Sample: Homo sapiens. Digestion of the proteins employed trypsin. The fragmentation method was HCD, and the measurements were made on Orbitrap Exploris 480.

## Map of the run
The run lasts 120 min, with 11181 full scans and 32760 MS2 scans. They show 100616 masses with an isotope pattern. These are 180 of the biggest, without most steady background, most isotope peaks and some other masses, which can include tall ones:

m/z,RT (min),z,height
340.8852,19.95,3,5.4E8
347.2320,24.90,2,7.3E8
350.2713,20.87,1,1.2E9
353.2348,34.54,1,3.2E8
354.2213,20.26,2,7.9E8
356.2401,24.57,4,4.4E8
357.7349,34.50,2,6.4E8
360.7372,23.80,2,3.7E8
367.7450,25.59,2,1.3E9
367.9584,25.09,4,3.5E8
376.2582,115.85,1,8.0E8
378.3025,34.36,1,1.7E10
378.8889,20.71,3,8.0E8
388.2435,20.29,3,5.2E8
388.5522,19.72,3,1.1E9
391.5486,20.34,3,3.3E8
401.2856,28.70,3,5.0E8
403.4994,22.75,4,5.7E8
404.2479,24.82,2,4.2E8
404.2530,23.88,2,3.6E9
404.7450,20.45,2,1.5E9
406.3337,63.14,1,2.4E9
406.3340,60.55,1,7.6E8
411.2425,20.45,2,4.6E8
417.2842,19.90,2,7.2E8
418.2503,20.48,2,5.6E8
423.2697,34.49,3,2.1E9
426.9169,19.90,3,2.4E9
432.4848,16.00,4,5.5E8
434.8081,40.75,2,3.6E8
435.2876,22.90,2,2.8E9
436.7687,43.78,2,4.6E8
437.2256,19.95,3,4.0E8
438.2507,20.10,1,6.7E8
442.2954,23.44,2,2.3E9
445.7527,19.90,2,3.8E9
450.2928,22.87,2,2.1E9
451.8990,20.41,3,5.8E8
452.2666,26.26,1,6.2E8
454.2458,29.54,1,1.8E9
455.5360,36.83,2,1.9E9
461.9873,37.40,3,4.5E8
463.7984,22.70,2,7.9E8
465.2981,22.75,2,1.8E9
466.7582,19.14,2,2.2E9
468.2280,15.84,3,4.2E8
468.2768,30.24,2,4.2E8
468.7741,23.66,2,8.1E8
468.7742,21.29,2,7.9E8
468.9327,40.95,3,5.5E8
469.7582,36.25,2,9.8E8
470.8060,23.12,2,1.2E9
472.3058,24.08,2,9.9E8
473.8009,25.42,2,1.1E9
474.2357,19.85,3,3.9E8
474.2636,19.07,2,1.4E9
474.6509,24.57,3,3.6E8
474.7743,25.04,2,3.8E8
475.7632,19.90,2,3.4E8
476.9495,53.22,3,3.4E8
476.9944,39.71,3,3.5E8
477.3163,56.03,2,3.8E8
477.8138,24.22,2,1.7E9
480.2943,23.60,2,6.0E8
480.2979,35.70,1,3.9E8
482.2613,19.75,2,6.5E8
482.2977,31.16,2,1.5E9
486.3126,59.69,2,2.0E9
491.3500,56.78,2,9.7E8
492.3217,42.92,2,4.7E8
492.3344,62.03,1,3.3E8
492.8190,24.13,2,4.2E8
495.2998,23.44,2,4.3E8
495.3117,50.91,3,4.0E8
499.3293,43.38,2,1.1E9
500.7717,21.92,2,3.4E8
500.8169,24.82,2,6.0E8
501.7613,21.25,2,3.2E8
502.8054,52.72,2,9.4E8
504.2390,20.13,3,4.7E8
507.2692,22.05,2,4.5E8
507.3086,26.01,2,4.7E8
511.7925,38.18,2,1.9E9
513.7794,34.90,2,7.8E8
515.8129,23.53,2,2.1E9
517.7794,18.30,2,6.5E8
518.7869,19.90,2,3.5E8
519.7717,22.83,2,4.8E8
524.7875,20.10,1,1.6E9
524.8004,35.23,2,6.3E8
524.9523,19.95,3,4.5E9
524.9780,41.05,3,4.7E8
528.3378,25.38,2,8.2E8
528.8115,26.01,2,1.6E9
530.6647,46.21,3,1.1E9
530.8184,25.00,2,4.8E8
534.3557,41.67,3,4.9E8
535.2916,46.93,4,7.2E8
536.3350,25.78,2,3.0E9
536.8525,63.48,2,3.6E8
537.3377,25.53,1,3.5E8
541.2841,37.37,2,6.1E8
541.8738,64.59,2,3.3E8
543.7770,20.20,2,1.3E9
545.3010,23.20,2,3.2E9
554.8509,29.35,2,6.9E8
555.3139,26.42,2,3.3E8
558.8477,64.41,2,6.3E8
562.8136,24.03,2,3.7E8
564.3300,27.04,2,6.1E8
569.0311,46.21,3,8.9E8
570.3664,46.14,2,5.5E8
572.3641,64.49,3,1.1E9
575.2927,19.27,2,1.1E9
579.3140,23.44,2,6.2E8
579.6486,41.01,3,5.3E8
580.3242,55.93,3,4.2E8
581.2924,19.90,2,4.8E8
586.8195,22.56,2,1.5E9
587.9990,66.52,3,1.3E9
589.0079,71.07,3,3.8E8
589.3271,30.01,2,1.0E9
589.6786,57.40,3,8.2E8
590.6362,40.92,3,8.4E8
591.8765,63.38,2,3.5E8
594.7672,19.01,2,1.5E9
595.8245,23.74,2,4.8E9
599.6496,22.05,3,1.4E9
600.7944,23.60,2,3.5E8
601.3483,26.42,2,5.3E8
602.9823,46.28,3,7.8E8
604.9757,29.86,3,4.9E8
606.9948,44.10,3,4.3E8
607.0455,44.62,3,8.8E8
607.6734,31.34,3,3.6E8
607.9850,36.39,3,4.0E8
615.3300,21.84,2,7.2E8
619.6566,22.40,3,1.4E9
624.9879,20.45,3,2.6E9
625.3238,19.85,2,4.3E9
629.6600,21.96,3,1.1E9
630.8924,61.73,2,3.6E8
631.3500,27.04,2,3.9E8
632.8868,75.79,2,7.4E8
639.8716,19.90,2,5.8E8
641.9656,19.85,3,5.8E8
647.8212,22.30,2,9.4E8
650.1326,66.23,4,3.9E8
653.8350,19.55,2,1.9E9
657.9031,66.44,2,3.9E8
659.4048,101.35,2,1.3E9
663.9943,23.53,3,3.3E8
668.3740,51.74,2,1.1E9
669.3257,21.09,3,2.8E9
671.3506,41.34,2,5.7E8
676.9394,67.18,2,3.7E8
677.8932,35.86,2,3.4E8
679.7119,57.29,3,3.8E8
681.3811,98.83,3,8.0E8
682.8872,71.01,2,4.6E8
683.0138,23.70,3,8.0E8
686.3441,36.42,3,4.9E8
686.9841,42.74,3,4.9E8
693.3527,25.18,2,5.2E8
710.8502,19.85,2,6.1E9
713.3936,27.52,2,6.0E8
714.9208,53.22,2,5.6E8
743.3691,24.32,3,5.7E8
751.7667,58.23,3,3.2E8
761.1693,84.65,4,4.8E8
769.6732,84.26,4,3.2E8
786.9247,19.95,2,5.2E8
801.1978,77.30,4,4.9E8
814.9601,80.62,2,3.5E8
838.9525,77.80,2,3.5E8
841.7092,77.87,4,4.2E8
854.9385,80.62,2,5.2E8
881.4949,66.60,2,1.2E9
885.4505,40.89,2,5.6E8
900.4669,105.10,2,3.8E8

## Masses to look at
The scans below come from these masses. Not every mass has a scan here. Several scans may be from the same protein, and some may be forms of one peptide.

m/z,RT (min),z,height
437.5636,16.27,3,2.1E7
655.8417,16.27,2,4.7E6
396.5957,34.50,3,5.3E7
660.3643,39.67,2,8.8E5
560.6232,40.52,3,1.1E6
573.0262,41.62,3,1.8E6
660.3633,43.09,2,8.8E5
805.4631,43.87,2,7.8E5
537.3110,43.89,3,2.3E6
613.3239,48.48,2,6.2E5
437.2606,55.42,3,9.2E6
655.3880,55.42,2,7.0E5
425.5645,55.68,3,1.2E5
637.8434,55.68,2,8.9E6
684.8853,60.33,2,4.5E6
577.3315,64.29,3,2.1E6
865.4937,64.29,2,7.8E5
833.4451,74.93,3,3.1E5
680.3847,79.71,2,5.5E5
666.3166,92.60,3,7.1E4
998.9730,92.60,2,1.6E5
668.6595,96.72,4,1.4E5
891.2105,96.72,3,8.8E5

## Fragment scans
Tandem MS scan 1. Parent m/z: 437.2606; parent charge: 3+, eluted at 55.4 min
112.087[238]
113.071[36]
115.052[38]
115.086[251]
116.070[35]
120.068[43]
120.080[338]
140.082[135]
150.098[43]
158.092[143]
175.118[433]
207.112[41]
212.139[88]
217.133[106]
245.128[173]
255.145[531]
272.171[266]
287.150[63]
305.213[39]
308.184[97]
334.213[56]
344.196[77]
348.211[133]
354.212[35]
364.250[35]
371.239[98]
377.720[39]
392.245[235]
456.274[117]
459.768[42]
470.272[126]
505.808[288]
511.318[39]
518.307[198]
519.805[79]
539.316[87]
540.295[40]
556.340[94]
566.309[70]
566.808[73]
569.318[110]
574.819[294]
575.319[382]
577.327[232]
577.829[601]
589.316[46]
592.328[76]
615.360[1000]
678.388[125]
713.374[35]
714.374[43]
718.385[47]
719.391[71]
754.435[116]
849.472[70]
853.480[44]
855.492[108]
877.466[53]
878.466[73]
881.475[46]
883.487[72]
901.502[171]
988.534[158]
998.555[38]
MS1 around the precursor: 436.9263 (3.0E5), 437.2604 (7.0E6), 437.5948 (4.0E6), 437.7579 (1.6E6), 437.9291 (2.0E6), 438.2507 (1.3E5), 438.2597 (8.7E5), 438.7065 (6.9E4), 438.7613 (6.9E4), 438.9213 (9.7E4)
Peptide matches:
#1 [TMTpro]-SFRPFVPR - very high
From: Lipopolysaccharide-binding protein (LBP, P18428)
Identified fragments: 112.09 (imm. R-NH3); 120.08 (imm. F); 158.09 (y1-NH3); 175.12 (y1); 217.13 (PF-CO internal); 245.13 (PF internal); 255.15 (y2-NH3); 272.17 (y2); 305.21 (cleaved tag); 308.18 (y5 2+); 344.20 (PFV internal); 348.21 (b3 2+); 354.21 (y3-NH3); 364.25 (a1); 371.24 (y3); 377.72 (y6-NH3 2+); 392.25 (b1); 459.77 (y7 2+); 470.27 (b5 2+); 511.32 (a2); 518.31 (y4); 519.81 (b6 2+); 539.32 (b2); 615.36 (y5); 678.39 (b3-NH3); 754.44 (y6-NH3); 901.50 (y7-NH3)

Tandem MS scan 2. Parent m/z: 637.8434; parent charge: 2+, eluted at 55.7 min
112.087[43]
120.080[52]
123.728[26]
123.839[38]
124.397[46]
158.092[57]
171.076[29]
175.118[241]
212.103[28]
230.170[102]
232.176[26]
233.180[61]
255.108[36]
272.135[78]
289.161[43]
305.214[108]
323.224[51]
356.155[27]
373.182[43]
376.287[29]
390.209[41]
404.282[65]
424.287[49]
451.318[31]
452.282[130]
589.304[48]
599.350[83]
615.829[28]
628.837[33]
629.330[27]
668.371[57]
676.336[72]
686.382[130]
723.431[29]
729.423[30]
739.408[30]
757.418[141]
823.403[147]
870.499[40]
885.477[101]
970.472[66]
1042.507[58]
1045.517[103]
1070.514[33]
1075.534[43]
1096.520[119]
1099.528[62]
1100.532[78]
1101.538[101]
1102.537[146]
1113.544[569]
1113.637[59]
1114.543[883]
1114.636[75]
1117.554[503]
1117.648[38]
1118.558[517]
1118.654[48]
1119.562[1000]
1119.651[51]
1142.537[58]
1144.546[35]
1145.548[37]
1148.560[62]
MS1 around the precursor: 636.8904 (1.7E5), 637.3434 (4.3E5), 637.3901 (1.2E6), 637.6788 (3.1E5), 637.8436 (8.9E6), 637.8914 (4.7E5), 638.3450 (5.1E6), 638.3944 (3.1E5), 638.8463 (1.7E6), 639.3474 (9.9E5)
Peptide matches:
#1 [TMTpro]-FFSAQTNR - very high
From: Kallistatin (SERPINA4, P29622)
Identified fragments: 112.09 (imm. R-NH3); 120.08 (imm. F); 158.09 (y1-NH3); 175.12 (y1); 272.14 (y2-NH3); 289.16 (y2); 305.21 (cleaved tag); 373.18 (y3-NH3); 390.21 (y3); 424.29 (a1); 452.28 (b1); 589.30 (y5); 599.35 (b2); 628.84 (precursor-H2O 2+); 629.33 (precursor-NH3 2+); 668.37 (b3-H2O); 676.34 (y6); 686.38 (b3); 729.42 (a4); 739.41 (b4-H2O); 757.42 (b4); 823.40 (y7); 885.48 (b5)

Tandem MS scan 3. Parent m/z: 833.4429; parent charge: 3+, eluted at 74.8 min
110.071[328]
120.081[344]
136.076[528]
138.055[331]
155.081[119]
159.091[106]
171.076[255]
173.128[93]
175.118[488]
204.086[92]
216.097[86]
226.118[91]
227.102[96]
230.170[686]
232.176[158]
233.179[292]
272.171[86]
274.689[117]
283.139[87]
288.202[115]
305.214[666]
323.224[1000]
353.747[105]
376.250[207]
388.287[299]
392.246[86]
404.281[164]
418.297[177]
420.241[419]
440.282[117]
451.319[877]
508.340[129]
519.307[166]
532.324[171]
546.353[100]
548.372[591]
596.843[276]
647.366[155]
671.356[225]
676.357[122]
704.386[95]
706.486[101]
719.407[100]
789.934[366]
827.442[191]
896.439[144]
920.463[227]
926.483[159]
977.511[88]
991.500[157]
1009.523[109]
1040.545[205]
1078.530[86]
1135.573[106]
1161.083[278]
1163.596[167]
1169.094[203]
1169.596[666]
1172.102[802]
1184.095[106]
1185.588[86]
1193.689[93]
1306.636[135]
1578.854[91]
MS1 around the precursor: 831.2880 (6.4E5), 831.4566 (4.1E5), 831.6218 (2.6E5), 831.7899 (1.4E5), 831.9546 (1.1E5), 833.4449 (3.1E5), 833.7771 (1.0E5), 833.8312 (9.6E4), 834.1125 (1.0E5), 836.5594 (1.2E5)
Peptide matches:
#1 [TMTpro]-DVQGTDASLDEELDRVK[TMTpro] - very high
From: Stomatin-like protein 2, mitochondrial (STOML2, Q9UJZ1)
Identified fragments: 305.21 (cleaved tag); 353.75 (y3 2+); 392.25 (a1); 420.24 (b1); 451.32 (y1); 519.31 (b2); 532.32 (y6 2+); 596.84 (y7 2+); 647.37 (b3); 704.39 (b4); 706.49 (y3); 789.93 (y11 2+); 827.44 (precursor-H2O 3+); 920.46 (b6); 926.48 (y14 2+); 991.50 (b7); 1078.53 (b8); 1306.64 (b10); 1578.85 (y11)

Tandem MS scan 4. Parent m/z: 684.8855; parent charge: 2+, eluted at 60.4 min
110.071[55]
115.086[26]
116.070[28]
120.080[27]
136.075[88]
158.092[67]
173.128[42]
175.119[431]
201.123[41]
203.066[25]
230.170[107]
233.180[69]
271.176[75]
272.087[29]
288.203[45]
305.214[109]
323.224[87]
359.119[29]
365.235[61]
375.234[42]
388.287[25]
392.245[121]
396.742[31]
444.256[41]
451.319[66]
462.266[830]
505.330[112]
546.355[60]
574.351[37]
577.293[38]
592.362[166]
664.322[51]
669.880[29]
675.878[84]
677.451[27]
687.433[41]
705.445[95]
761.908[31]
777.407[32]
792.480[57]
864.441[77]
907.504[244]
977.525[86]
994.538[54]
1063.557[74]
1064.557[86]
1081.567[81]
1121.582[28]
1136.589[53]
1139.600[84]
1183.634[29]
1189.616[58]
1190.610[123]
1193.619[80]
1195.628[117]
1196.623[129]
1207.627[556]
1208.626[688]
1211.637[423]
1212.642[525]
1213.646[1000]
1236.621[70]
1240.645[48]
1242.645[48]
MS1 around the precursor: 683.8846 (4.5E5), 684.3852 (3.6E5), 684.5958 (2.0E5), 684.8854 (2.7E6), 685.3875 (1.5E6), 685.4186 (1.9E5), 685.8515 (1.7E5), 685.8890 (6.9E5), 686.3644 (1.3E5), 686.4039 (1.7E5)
Peptide matches:
#1 [TMTpro]-SLSISDSSIR - very high
From: Lipopolysaccharide-binding protein (LBP, P18428)
Identified fragments: 158.09 (y1-NH3); 175.12 (y1); 271.18 (y2-NH3); 288.20 (y2); 305.21 (cleaved tag); 375.23 (y3); 392.25 (b1); 444.26 (y4-H2O); 462.27 (y4); 505.33 (b2); 574.35 (b3-H2O); 577.29 (y5); 592.36 (b3); 664.32 (y6); 675.88 (precursor-H2O 2+); 677.45 (a4); 687.43 (b4-H2O); 705.45 (b4); 777.41 (y7); 792.48 (b5); 864.44 (y8); 907.50 (b6); 977.53 (y9); 994.54 (b7); 1063.56 (b8-H2O); 1064.56 (b8-H2O isotope); 1081.57 (b8)

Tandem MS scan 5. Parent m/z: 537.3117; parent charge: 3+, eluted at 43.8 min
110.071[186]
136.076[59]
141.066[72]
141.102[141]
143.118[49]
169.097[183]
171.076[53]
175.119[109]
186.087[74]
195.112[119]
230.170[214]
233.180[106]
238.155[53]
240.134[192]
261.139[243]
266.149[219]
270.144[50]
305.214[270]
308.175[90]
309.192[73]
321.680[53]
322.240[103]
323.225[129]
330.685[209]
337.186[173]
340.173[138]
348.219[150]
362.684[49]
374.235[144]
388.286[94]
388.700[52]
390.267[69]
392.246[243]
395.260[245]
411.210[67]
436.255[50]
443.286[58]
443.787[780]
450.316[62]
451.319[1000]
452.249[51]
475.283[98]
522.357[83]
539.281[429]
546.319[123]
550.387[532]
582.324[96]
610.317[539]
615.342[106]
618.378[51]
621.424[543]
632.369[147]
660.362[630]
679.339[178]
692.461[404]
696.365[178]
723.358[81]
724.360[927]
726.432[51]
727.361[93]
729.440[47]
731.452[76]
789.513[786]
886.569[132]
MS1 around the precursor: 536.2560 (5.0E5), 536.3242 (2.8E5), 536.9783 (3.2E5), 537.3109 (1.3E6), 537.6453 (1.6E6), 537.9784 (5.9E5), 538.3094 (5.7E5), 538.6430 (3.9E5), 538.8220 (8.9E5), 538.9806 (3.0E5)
Peptide matches:
#1 [TMTpro]-SM[Oxidation]ANPPAAVK[TMTpro] - very high
From: Cytoplasmic dynein 1 heavy chain 1 (DYNC1H1, Q14204)
Identified fragments: 141.10 (PA-CO internal); 169.10 (PA internal); 186.09 (AN internal); 195.11 (PP internal); 240.13 (PAA internal); 266.15 (PPA internal); 305.21 (cleaved tag); 337.19 (PPAA internal); 392.25 (b1); 395.26 (y5 2+); 436.26 (PPAAV internal); 443.79 (y6 2+); 451.32 (y1); 475.28 (b2-CH4SO); 539.28 (b2); 546.32 (b3-CH4SO); 550.39 (y2); 582.32 (a3); 610.32 (b3); 621.42 (y3); 660.36 (b4-CH4SO); 692.46 (y4); 696.37 (a4); 724.36 (b4); 789.51 (y5); 886.57 (y6)

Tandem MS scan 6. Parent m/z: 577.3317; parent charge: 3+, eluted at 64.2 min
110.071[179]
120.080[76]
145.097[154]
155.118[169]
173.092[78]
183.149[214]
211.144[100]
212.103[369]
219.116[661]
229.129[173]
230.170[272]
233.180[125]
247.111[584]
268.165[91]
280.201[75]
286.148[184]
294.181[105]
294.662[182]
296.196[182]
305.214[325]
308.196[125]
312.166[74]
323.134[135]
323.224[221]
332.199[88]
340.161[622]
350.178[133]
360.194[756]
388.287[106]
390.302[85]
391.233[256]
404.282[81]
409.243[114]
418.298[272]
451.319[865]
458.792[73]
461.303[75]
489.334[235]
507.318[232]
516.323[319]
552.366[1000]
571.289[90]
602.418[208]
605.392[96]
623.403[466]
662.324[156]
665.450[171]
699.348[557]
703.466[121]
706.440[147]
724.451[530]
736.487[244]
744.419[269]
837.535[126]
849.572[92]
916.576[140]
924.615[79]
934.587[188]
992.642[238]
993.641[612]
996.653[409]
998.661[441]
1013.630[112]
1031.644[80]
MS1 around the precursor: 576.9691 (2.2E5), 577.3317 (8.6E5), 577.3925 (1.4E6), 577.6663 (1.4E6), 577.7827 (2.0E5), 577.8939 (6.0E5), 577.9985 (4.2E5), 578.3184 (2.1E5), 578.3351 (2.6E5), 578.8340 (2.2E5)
Peptide matches:
#1 M[Oxidation]VIPNQPPLTATK[TMTpro] - very high
From: Lipoma-preferred partner (LPP, Q93052)
Identified fragments: 145.10 (TA-CO internal); 173.09 (TA internal); 183.15 (IP-CO internal); 211.14 (IP internal); 212.10 (PN internal); 219.12 (a2); 247.11 (b2); 296.20 (b3-CH4SO); 305.21 (cleaved tag); 308.20 (PPL internal); 332.20 (a3); 340.16 (PNQ internal); 360.19 (b3); 409.24 (PPLT internal); 451.32 (y1); 458.79 (y6-H2O 2+); 507.32 (y7-H2O 2+); 516.32 (y7 2+); 552.37 (y2); 571.29 (b5); 605.39 (y3-H2O); 623.40 (y3); 699.35 (b6); 706.44 (y4-H2O); 724.45 (y4); 837.54 (y5); 916.58 (y6-H2O); 934.59 (y6); 1013.63 (y7-H2O); 1031.64 (y7)

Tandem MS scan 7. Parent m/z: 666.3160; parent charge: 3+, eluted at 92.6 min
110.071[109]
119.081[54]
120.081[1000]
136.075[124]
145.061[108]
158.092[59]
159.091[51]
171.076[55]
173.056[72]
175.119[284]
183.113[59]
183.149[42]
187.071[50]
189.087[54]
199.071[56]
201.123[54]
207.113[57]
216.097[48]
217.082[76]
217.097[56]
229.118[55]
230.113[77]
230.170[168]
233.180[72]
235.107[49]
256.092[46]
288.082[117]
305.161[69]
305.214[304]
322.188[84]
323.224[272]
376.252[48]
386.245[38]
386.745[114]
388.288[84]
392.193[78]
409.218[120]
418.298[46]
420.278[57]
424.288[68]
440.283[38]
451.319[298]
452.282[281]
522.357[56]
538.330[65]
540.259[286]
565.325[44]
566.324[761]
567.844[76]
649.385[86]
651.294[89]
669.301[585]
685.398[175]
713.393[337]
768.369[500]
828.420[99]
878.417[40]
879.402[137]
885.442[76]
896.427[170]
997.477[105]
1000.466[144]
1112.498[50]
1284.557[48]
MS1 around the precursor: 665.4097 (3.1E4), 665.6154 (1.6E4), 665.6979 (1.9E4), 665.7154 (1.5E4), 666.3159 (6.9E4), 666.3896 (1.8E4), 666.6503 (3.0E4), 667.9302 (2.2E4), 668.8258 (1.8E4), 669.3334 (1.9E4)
Peptide matches:
#1 [TMTpro]-FNFN[Deamidated]GDTQVEMSFR - very high
From: Sorbin and SH3 domain-containing protein 1 (SORBS1, Q9BX66)
Identified fragments: 120.08 (imm. F); 145.06 (N[Deamidated]G-CO internal); 158.09 (y1-NH3); 173.06 (N[Deamidated]G internal); 175.12 (y1); 189.09 (DT-CO internal); 199.07 (DT-H2O internal); 201.12 (VE-CO internal); 207.11 (SF-CO internal); 217.08 (DT internal); 217.10 (SF-H2O internal); 229.12 (VE internal); 230.11 (TQ internal); 235.11 (SF internal); 288.08 (N[Deamidated]GD internal); 305.16 (y2-NH3); 305.21 (cleaved tag); 322.19 (y2); 392.19 (y3-NH3); 409.22 (y3); 424.29 (a1); 452.28 (b1); 538.33 (a2); 540.26 (y4); 566.32 (b2); 651.29 (y5-H2O); 669.30 (y5); 685.40 (a3); 713.39 (b3); 768.37 (y6); 828.42 (b4); 878.42 (y7-H2O); 879.40 (y7-NH3); 885.44 (b5); 896.43 (y7); 997.48 (y8); 1000.47 (b6); 1112.50 (y9); 1284.56 (y11)

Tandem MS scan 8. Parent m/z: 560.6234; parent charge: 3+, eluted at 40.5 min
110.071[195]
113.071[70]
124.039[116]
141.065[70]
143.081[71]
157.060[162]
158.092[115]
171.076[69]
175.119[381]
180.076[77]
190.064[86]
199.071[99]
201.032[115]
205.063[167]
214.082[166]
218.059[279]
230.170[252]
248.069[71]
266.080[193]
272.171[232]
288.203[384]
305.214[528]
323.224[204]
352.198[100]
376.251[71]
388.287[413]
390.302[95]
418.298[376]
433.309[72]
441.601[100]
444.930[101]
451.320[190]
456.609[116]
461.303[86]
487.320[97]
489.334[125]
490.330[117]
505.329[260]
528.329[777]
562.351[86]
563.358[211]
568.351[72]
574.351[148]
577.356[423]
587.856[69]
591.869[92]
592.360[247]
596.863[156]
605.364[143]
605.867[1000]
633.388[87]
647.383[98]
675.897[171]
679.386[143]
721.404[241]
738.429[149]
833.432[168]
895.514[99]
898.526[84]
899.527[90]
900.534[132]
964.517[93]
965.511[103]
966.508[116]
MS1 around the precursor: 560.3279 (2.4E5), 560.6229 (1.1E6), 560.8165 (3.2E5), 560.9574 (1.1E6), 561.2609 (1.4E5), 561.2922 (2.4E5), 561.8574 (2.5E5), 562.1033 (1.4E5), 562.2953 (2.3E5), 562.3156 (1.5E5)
Peptide matches:
#1 [TMTpro]-LSSEK[TMTpro]GM[Oxidation]GC[Carbamidomethyl]S - very high
From: Poly(rC)-binding protein 1 (PCBP1, Q15365)
Identified fragments: 248.07 (y2-H2O); 266.08 (y2); 305.21 (cleaved tag); 390.30 (a1); 418.30 (b1); 487.32 (b2-H2O); 505.33 (b2); 568.35 (b5-H2O 2+); 574.35 (b3-H2O); 577.36 (b5 2+); 592.36 (b3); 596.86 (b6-H2O 2+); 605.87 (b6 2+); 679.39 (b7 2+); 721.40 (b4)

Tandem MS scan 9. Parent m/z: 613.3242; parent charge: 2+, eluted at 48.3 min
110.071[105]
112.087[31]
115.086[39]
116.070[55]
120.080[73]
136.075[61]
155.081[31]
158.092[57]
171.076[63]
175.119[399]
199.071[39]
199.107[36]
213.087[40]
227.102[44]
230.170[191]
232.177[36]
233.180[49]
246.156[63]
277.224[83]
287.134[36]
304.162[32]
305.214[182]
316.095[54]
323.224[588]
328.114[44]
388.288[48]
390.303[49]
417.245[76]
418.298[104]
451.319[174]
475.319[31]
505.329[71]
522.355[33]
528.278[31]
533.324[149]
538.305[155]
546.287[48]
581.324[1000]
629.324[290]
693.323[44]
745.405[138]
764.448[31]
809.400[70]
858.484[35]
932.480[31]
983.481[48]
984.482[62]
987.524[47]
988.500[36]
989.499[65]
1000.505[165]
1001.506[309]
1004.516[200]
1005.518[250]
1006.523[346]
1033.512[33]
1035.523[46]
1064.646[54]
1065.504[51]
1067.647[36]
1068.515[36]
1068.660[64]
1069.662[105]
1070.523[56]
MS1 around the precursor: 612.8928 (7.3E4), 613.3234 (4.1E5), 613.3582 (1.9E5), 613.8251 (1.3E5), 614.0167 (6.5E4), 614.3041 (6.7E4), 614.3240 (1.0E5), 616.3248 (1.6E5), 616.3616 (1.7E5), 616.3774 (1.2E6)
Peptide matches:
#1 [TMTpro]-LDM[Oxidation]EIER - very high
From: Cytoplasmic dynein 1 heavy chain 1 (DYNC1H1, Q14204)
Identified fragments: 112.09 (imm. R-NH3); 158.09 (y1-NH3); 175.12 (y1); 287.13 (y2-NH3); 304.16 (y2); 305.21 (cleaved tag); 390.30 (a1); 417.25 (y3); 418.30 (b1); 505.33 (a2); 528.28 (y4-H2O); 533.32 (b2); 546.29 (y4); 581.32 (precursor-CH4SO 2+); 629.32 (y5-CH4SO); 693.32 (y5); 745.41 (b4-CH4SO); 809.40 (b4); 858.48 (b5-CH4SO); 987.52 (b6-CH4SO); 1033.51 (b6-H2O)

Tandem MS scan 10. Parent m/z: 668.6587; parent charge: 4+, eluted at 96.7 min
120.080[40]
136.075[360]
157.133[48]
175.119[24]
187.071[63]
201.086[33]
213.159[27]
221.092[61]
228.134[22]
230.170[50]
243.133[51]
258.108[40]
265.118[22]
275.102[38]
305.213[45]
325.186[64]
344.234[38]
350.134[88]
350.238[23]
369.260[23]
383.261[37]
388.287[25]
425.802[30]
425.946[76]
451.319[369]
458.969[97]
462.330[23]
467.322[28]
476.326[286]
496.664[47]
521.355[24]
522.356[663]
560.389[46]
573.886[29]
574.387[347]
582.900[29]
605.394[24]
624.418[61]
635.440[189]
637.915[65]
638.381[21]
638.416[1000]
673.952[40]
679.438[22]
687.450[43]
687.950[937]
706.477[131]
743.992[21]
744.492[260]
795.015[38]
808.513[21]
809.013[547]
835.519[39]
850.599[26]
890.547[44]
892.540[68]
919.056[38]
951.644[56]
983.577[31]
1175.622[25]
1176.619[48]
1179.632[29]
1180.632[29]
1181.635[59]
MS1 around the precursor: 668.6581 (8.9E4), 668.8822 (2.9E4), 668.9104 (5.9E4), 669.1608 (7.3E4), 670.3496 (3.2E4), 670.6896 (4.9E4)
Peptide matches:
#1 [TMTpro]-K[TMTpro]LTPVQVLEYGEAIAK[TMTpro] - very high
From: Sorbin and SH3 domain-containing protein 1 (SORBS1, Q9BX66)
Identified fragments: 136.08 (imm. Y); 187.07 (GE internal); 201.09 (EA internal); 213.16 (VL internal); 221.09 (YG internal); 228.13 (VQ internal); 243.13 (LE internal); 258.11 (GEA internal); 305.21 (cleaved tag); 325.19 (PVQ internal); 350.13 (EYG internal); 369.26 (b1 2+); 425.80 (b2 2+); 451.32 (y1); 467.32 (b3-H2O 2+); 476.33 (b3 2+); 522.36 (y2); 574.39 (b5 2+); 635.44 (y3); 638.42 (b6 2+); 679.44 (b7-NH3 2+); 687.95 (b7 2+); 706.48 (y4); 744.49 (b8 2+); 809.01 (b9 2+); 835.52 (y5); 850.60 (b2); 890.55 (b10 2+); 892.54 (y6); 919.06 (b11 2+); 951.64 (b3); 983.58 (b12 2+)

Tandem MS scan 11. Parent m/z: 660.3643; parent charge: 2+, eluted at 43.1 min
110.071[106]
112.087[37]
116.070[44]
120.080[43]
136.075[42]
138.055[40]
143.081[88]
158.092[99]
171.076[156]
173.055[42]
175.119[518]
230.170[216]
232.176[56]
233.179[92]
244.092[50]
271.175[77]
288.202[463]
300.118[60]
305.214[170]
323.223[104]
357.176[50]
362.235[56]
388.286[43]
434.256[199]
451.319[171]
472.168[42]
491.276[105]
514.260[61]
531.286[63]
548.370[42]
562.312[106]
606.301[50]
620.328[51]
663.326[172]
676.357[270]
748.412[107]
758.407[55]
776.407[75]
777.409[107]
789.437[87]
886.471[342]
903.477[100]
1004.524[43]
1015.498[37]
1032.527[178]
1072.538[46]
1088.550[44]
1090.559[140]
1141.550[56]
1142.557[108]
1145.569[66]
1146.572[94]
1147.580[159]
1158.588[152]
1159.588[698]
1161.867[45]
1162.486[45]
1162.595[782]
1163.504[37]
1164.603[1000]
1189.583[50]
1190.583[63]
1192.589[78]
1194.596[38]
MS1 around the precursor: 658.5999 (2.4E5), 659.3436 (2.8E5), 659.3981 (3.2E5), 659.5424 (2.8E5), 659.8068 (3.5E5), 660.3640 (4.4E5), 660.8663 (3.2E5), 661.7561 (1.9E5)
Peptide matches:
#1 [TMTpro]-Q[Deamidated]GANINEIR - very high
From: Poly(rC)-binding protein 1 (PCBP1, Q15365)
Identified fragments: 112.09 (imm. R-NH3); 158.09 (y1-NH3); 175.12 (y1); 271.18 (y2-NH3); 288.20 (y2); 305.21 (cleaved tag); 357.18 (INE internal); 434.26 (b1); 491.28 (b2); 514.26 (y4-NH3); 531.29 (y4); 562.31 (b3); 676.36 (b4); 758.41 (y6); 789.44 (b5); 886.47 (y8); 903.48 (b6); 1004.52 (a7); 1015.50 (b7-NH3); 1032.53 (b7)

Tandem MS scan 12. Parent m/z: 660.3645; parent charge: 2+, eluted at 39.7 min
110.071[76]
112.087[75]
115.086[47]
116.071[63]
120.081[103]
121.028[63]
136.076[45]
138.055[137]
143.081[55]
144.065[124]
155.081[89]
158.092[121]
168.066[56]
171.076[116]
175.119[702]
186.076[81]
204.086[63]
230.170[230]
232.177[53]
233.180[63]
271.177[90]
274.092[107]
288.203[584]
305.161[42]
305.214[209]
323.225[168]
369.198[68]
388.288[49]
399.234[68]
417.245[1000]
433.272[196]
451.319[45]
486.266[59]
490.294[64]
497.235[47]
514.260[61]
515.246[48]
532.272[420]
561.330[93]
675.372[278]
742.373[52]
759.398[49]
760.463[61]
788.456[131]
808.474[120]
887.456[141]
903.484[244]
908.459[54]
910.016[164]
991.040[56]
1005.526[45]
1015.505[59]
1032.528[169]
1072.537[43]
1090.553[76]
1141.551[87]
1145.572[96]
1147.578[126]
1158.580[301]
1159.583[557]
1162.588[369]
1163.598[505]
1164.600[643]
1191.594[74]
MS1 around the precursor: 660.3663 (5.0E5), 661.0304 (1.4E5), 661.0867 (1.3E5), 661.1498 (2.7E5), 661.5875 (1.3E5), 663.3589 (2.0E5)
Same precursor as scan 11, but 3 min earlier. A modification may sit on another residue here, which would move the fragments between the two sites. The peaks in common include that scan's b6, b7, y1 and y2.
Peptide matches:
#1 [TMTpro]-QGANIN[Deamidated]EIR - very high
From: Poly(rC)-binding protein 1 (PCBP1, Q15365)
Identified fragments: 112.09 (imm. R-NH3); 158.09 (y1-NH3); 175.12 (y1); 271.18 (y2-NH3); 288.20 (y2); 305.21 (cleaved tag); 399.23 (y3-H2O); 417.25 (y3); 433.27 (b1); 490.29 (b2); 514.26 (y4-H2O); 515.25 (y4-NH3); 532.27 (y4); 561.33 (b3); 675.37 (b4); 742.37 (y6-NH3); 759.40 (y6); 760.46 (a5); 788.46 (b5); 887.46 (y8); 903.48 (b6); 1015.51 (b7-NH3); 1032.53 (b7)

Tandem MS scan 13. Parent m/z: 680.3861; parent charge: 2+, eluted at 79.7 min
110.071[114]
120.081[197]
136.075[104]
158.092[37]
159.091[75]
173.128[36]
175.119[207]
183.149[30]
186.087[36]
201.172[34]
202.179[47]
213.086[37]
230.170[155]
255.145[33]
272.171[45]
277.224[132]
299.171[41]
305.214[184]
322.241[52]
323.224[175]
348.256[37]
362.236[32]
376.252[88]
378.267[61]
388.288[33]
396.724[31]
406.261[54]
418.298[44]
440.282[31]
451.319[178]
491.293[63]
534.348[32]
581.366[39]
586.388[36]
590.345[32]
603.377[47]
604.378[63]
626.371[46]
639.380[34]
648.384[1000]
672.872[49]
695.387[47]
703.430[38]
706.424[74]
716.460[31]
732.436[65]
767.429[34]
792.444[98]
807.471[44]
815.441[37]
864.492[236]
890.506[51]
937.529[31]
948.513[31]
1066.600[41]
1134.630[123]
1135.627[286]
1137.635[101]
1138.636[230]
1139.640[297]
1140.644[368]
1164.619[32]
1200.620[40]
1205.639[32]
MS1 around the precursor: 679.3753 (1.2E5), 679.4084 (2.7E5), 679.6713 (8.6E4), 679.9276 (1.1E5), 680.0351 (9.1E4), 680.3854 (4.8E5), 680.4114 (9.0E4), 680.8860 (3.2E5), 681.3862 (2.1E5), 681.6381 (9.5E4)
Peptide matches:
#1 [TMTpro]-TM[Oxidation]TLFSALR - moderate
From: Cytoplasmic dynein 1 heavy chain 1 (DYNC1H1, Q14204), if the peptide is right
Identified fragments: 120.08 (imm. F); 158.09 (y1-NH3); 175.12 (y1); 305.21 (cleaved tag); 378.27 (a1); 406.26 (b1); 590.35 (b3-CH4SO); 648.38 (precursor-CH4SO 2+); 703.43 (b4-CH4SO); 706.42 (y6); 767.43 (b4); 807.47 (y7); 890.51 (y8-CH4SO); 937.53 (b6-CH4SO)

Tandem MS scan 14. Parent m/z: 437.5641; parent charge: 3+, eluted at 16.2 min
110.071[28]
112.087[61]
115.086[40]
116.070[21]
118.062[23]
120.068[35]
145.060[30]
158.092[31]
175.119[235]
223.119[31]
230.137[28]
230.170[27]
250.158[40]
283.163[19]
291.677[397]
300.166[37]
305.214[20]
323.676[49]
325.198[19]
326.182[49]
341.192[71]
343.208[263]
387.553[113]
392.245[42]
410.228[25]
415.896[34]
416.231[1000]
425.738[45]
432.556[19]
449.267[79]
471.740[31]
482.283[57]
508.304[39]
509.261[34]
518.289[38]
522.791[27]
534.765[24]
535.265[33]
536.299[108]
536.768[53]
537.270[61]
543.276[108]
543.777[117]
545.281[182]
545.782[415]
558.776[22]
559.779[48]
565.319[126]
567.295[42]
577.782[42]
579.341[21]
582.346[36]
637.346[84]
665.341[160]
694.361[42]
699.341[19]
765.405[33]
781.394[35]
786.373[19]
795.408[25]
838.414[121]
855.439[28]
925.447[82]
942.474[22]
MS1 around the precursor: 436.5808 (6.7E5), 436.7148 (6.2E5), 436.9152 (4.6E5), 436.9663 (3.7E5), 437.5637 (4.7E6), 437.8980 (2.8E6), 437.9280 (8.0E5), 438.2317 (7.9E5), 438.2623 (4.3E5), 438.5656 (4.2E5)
Peptide matches:
#1 [TMTpro]-SGSEM[Oxidation]RPAR - very high
From: Sorbin and SH3 domain-containing protein 1 (SORBS1, Q9BX66)
Identified fragments: 112.09 (imm. R-NH3); 158.09 (y1-NH3); 175.12 (y1); 250.16 (y4 2+); 291.68 (y5-CH4SO 2+); 305.21 (cleaved tag); 323.68 (y5 2+); 325.20 (y3-H2O); 326.18 (y3-NH3); 343.21 (y3); 392.25 (b1); 416.23 (precursor-CH4SO 3+); 449.27 (b2); 482.28 (y4-NH3); 508.30 (a3); 518.29 (b3-H2O); 536.30 (b3); 559.78 (b8-H2O 2+); 582.35 (y5-CH4SO); 637.35 (a4); 665.34 (b4); 855.44 (y8-CH4SO)

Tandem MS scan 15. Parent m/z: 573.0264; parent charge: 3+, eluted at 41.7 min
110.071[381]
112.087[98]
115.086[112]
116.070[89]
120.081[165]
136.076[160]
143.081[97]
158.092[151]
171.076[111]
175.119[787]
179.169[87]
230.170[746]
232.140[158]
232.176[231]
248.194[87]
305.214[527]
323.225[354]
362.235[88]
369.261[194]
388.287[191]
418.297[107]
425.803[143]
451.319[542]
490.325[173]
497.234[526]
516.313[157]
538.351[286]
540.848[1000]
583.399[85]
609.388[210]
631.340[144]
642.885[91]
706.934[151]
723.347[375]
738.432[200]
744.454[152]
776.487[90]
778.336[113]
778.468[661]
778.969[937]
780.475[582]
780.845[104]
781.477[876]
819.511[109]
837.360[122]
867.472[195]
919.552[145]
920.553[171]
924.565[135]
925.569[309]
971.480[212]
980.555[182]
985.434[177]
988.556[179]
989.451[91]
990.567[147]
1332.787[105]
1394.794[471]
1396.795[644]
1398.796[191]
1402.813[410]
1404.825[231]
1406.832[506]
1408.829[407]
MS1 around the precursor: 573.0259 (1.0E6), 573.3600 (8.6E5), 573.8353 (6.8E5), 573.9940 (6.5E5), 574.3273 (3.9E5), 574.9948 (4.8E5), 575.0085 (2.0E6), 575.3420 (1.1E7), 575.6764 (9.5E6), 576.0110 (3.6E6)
Peptide matches:
#1 [TMTpro]-K[TMTpro]IEEASK[TMTpro] - moderate
#2 [TMTpro]-LK[TMTpro]EEASK[TMTpro] - very low
The evidence is split between these peptides.
From: Disabled homolog 2 (DAB2, P98082), if the peptide is right
Identified fragments (best match): 305.21 (cleaved tag); 369.26 (b1 2+); 425.80 (b2 2+); 451.32 (y1); 490.33 (b3 2+); 538.35 (y2); 609.39 (y3); 738.43 (y4); 867.47 (y5); 980.56 (y6)

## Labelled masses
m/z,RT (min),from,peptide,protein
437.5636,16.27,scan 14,[TMTpro]-SGSEM[Oxidation]RPAR,SORBS1
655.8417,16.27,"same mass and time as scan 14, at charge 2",[TMTpro]-SGSEM[Oxidation]RPAR,SORBS1
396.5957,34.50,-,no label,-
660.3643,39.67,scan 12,[TMTpro]-QGANIN[Deamidated]EIR,PCBP1
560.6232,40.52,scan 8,[TMTpro]-LSSEK[TMTpro]GM[Oxidation]GC[Carbamidomethyl]S,PCBP1
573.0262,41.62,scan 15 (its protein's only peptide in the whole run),[TMTpro]-K[TMTpro]IEEASK[TMTpro] (uncertain),"DAB2, if the peptide is right (rests on one peptide)"
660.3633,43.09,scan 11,[TMTpro]-Q[Deamidated]GANINEIR,PCBP1
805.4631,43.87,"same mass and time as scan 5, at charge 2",[TMTpro]-SM[Oxidation]ANPPAAVK[TMTpro],DYNC1H1
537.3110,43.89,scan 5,[TMTpro]-SM[Oxidation]ANPPAAVK[TMTpro],DYNC1H1
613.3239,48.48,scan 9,[TMTpro]-LDM[Oxidation]EIER,DYNC1H1
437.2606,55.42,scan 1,[TMTpro]-SFRPFVPR,LBP
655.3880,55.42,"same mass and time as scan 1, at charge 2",[TMTpro]-SFRPFVPR,LBP
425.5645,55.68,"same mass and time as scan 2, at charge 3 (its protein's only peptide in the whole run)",[TMTpro]-FFSAQTNR,SERPINA4 (rests on one peptide)
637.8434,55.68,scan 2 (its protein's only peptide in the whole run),[TMTpro]-FFSAQTNR,SERPINA4 (rests on one peptide)
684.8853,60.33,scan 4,[TMTpro]-SLSISDSSIR,LBP
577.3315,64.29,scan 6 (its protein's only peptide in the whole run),M[Oxidation]VIPNQPPLTATK[TMTpro],LPP (rests on one peptide)
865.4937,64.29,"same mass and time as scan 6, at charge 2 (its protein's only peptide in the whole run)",M[Oxidation]VIPNQPPLTATK[TMTpro],LPP (rests on one peptide)
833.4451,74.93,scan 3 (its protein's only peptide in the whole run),[TMTpro]-DVQGTDASLDEELDRVK[TMTpro],STOML2 (rests on one peptide)
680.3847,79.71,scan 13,[TMTpro]-TM[Oxidation]TLFSALR (uncertain),"DYNC1H1, if the peptide is right"
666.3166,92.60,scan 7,[TMTpro]-FNFN[Deamidated]GDTQVEMSFR,SORBS1
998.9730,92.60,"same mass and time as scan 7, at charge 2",[TMTpro]-FNFN[Deamidated]GDTQVEMSFR,SORBS1
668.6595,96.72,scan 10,[TMTpro]-K[TMTpro]LTPVQVLEYGEAIAK[TMTpro],SORBS1
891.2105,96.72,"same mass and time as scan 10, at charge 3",[TMTpro]-K[TMTpro]LTPVQVLEYGEAIAK[TMTpro],SORBS1

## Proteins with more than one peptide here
- Scans 1 and 4: 2 peptides of Lipopolysaccharide-binding protein (LBP, P18428). These scans cover residues 102-111 and 320-327 of its 481 residues.
- Scans 5 and 9: 2 peptides of Cytoplasmic dynein 1 heavy chain 1 (DYNC1H1, Q14204). These scans cover residues 903-909 and 3309-3318 of its 4646 residues. Scan 13 may belong here too.
- Scans 7, 10 and 14: 3 peptides of Sorbin and SH3 domain-containing protein 1 (SORBS1, Q9BX66). These scans cover residues 791-799 and 860-889 of its 1292 residues.
- Scans 8, 11 and 12: 2 peptides of Poly(rC)-binding protein 1 (PCBP1, Q15365). These scans cover residues 298-306 and 347-356 of its 356 residues.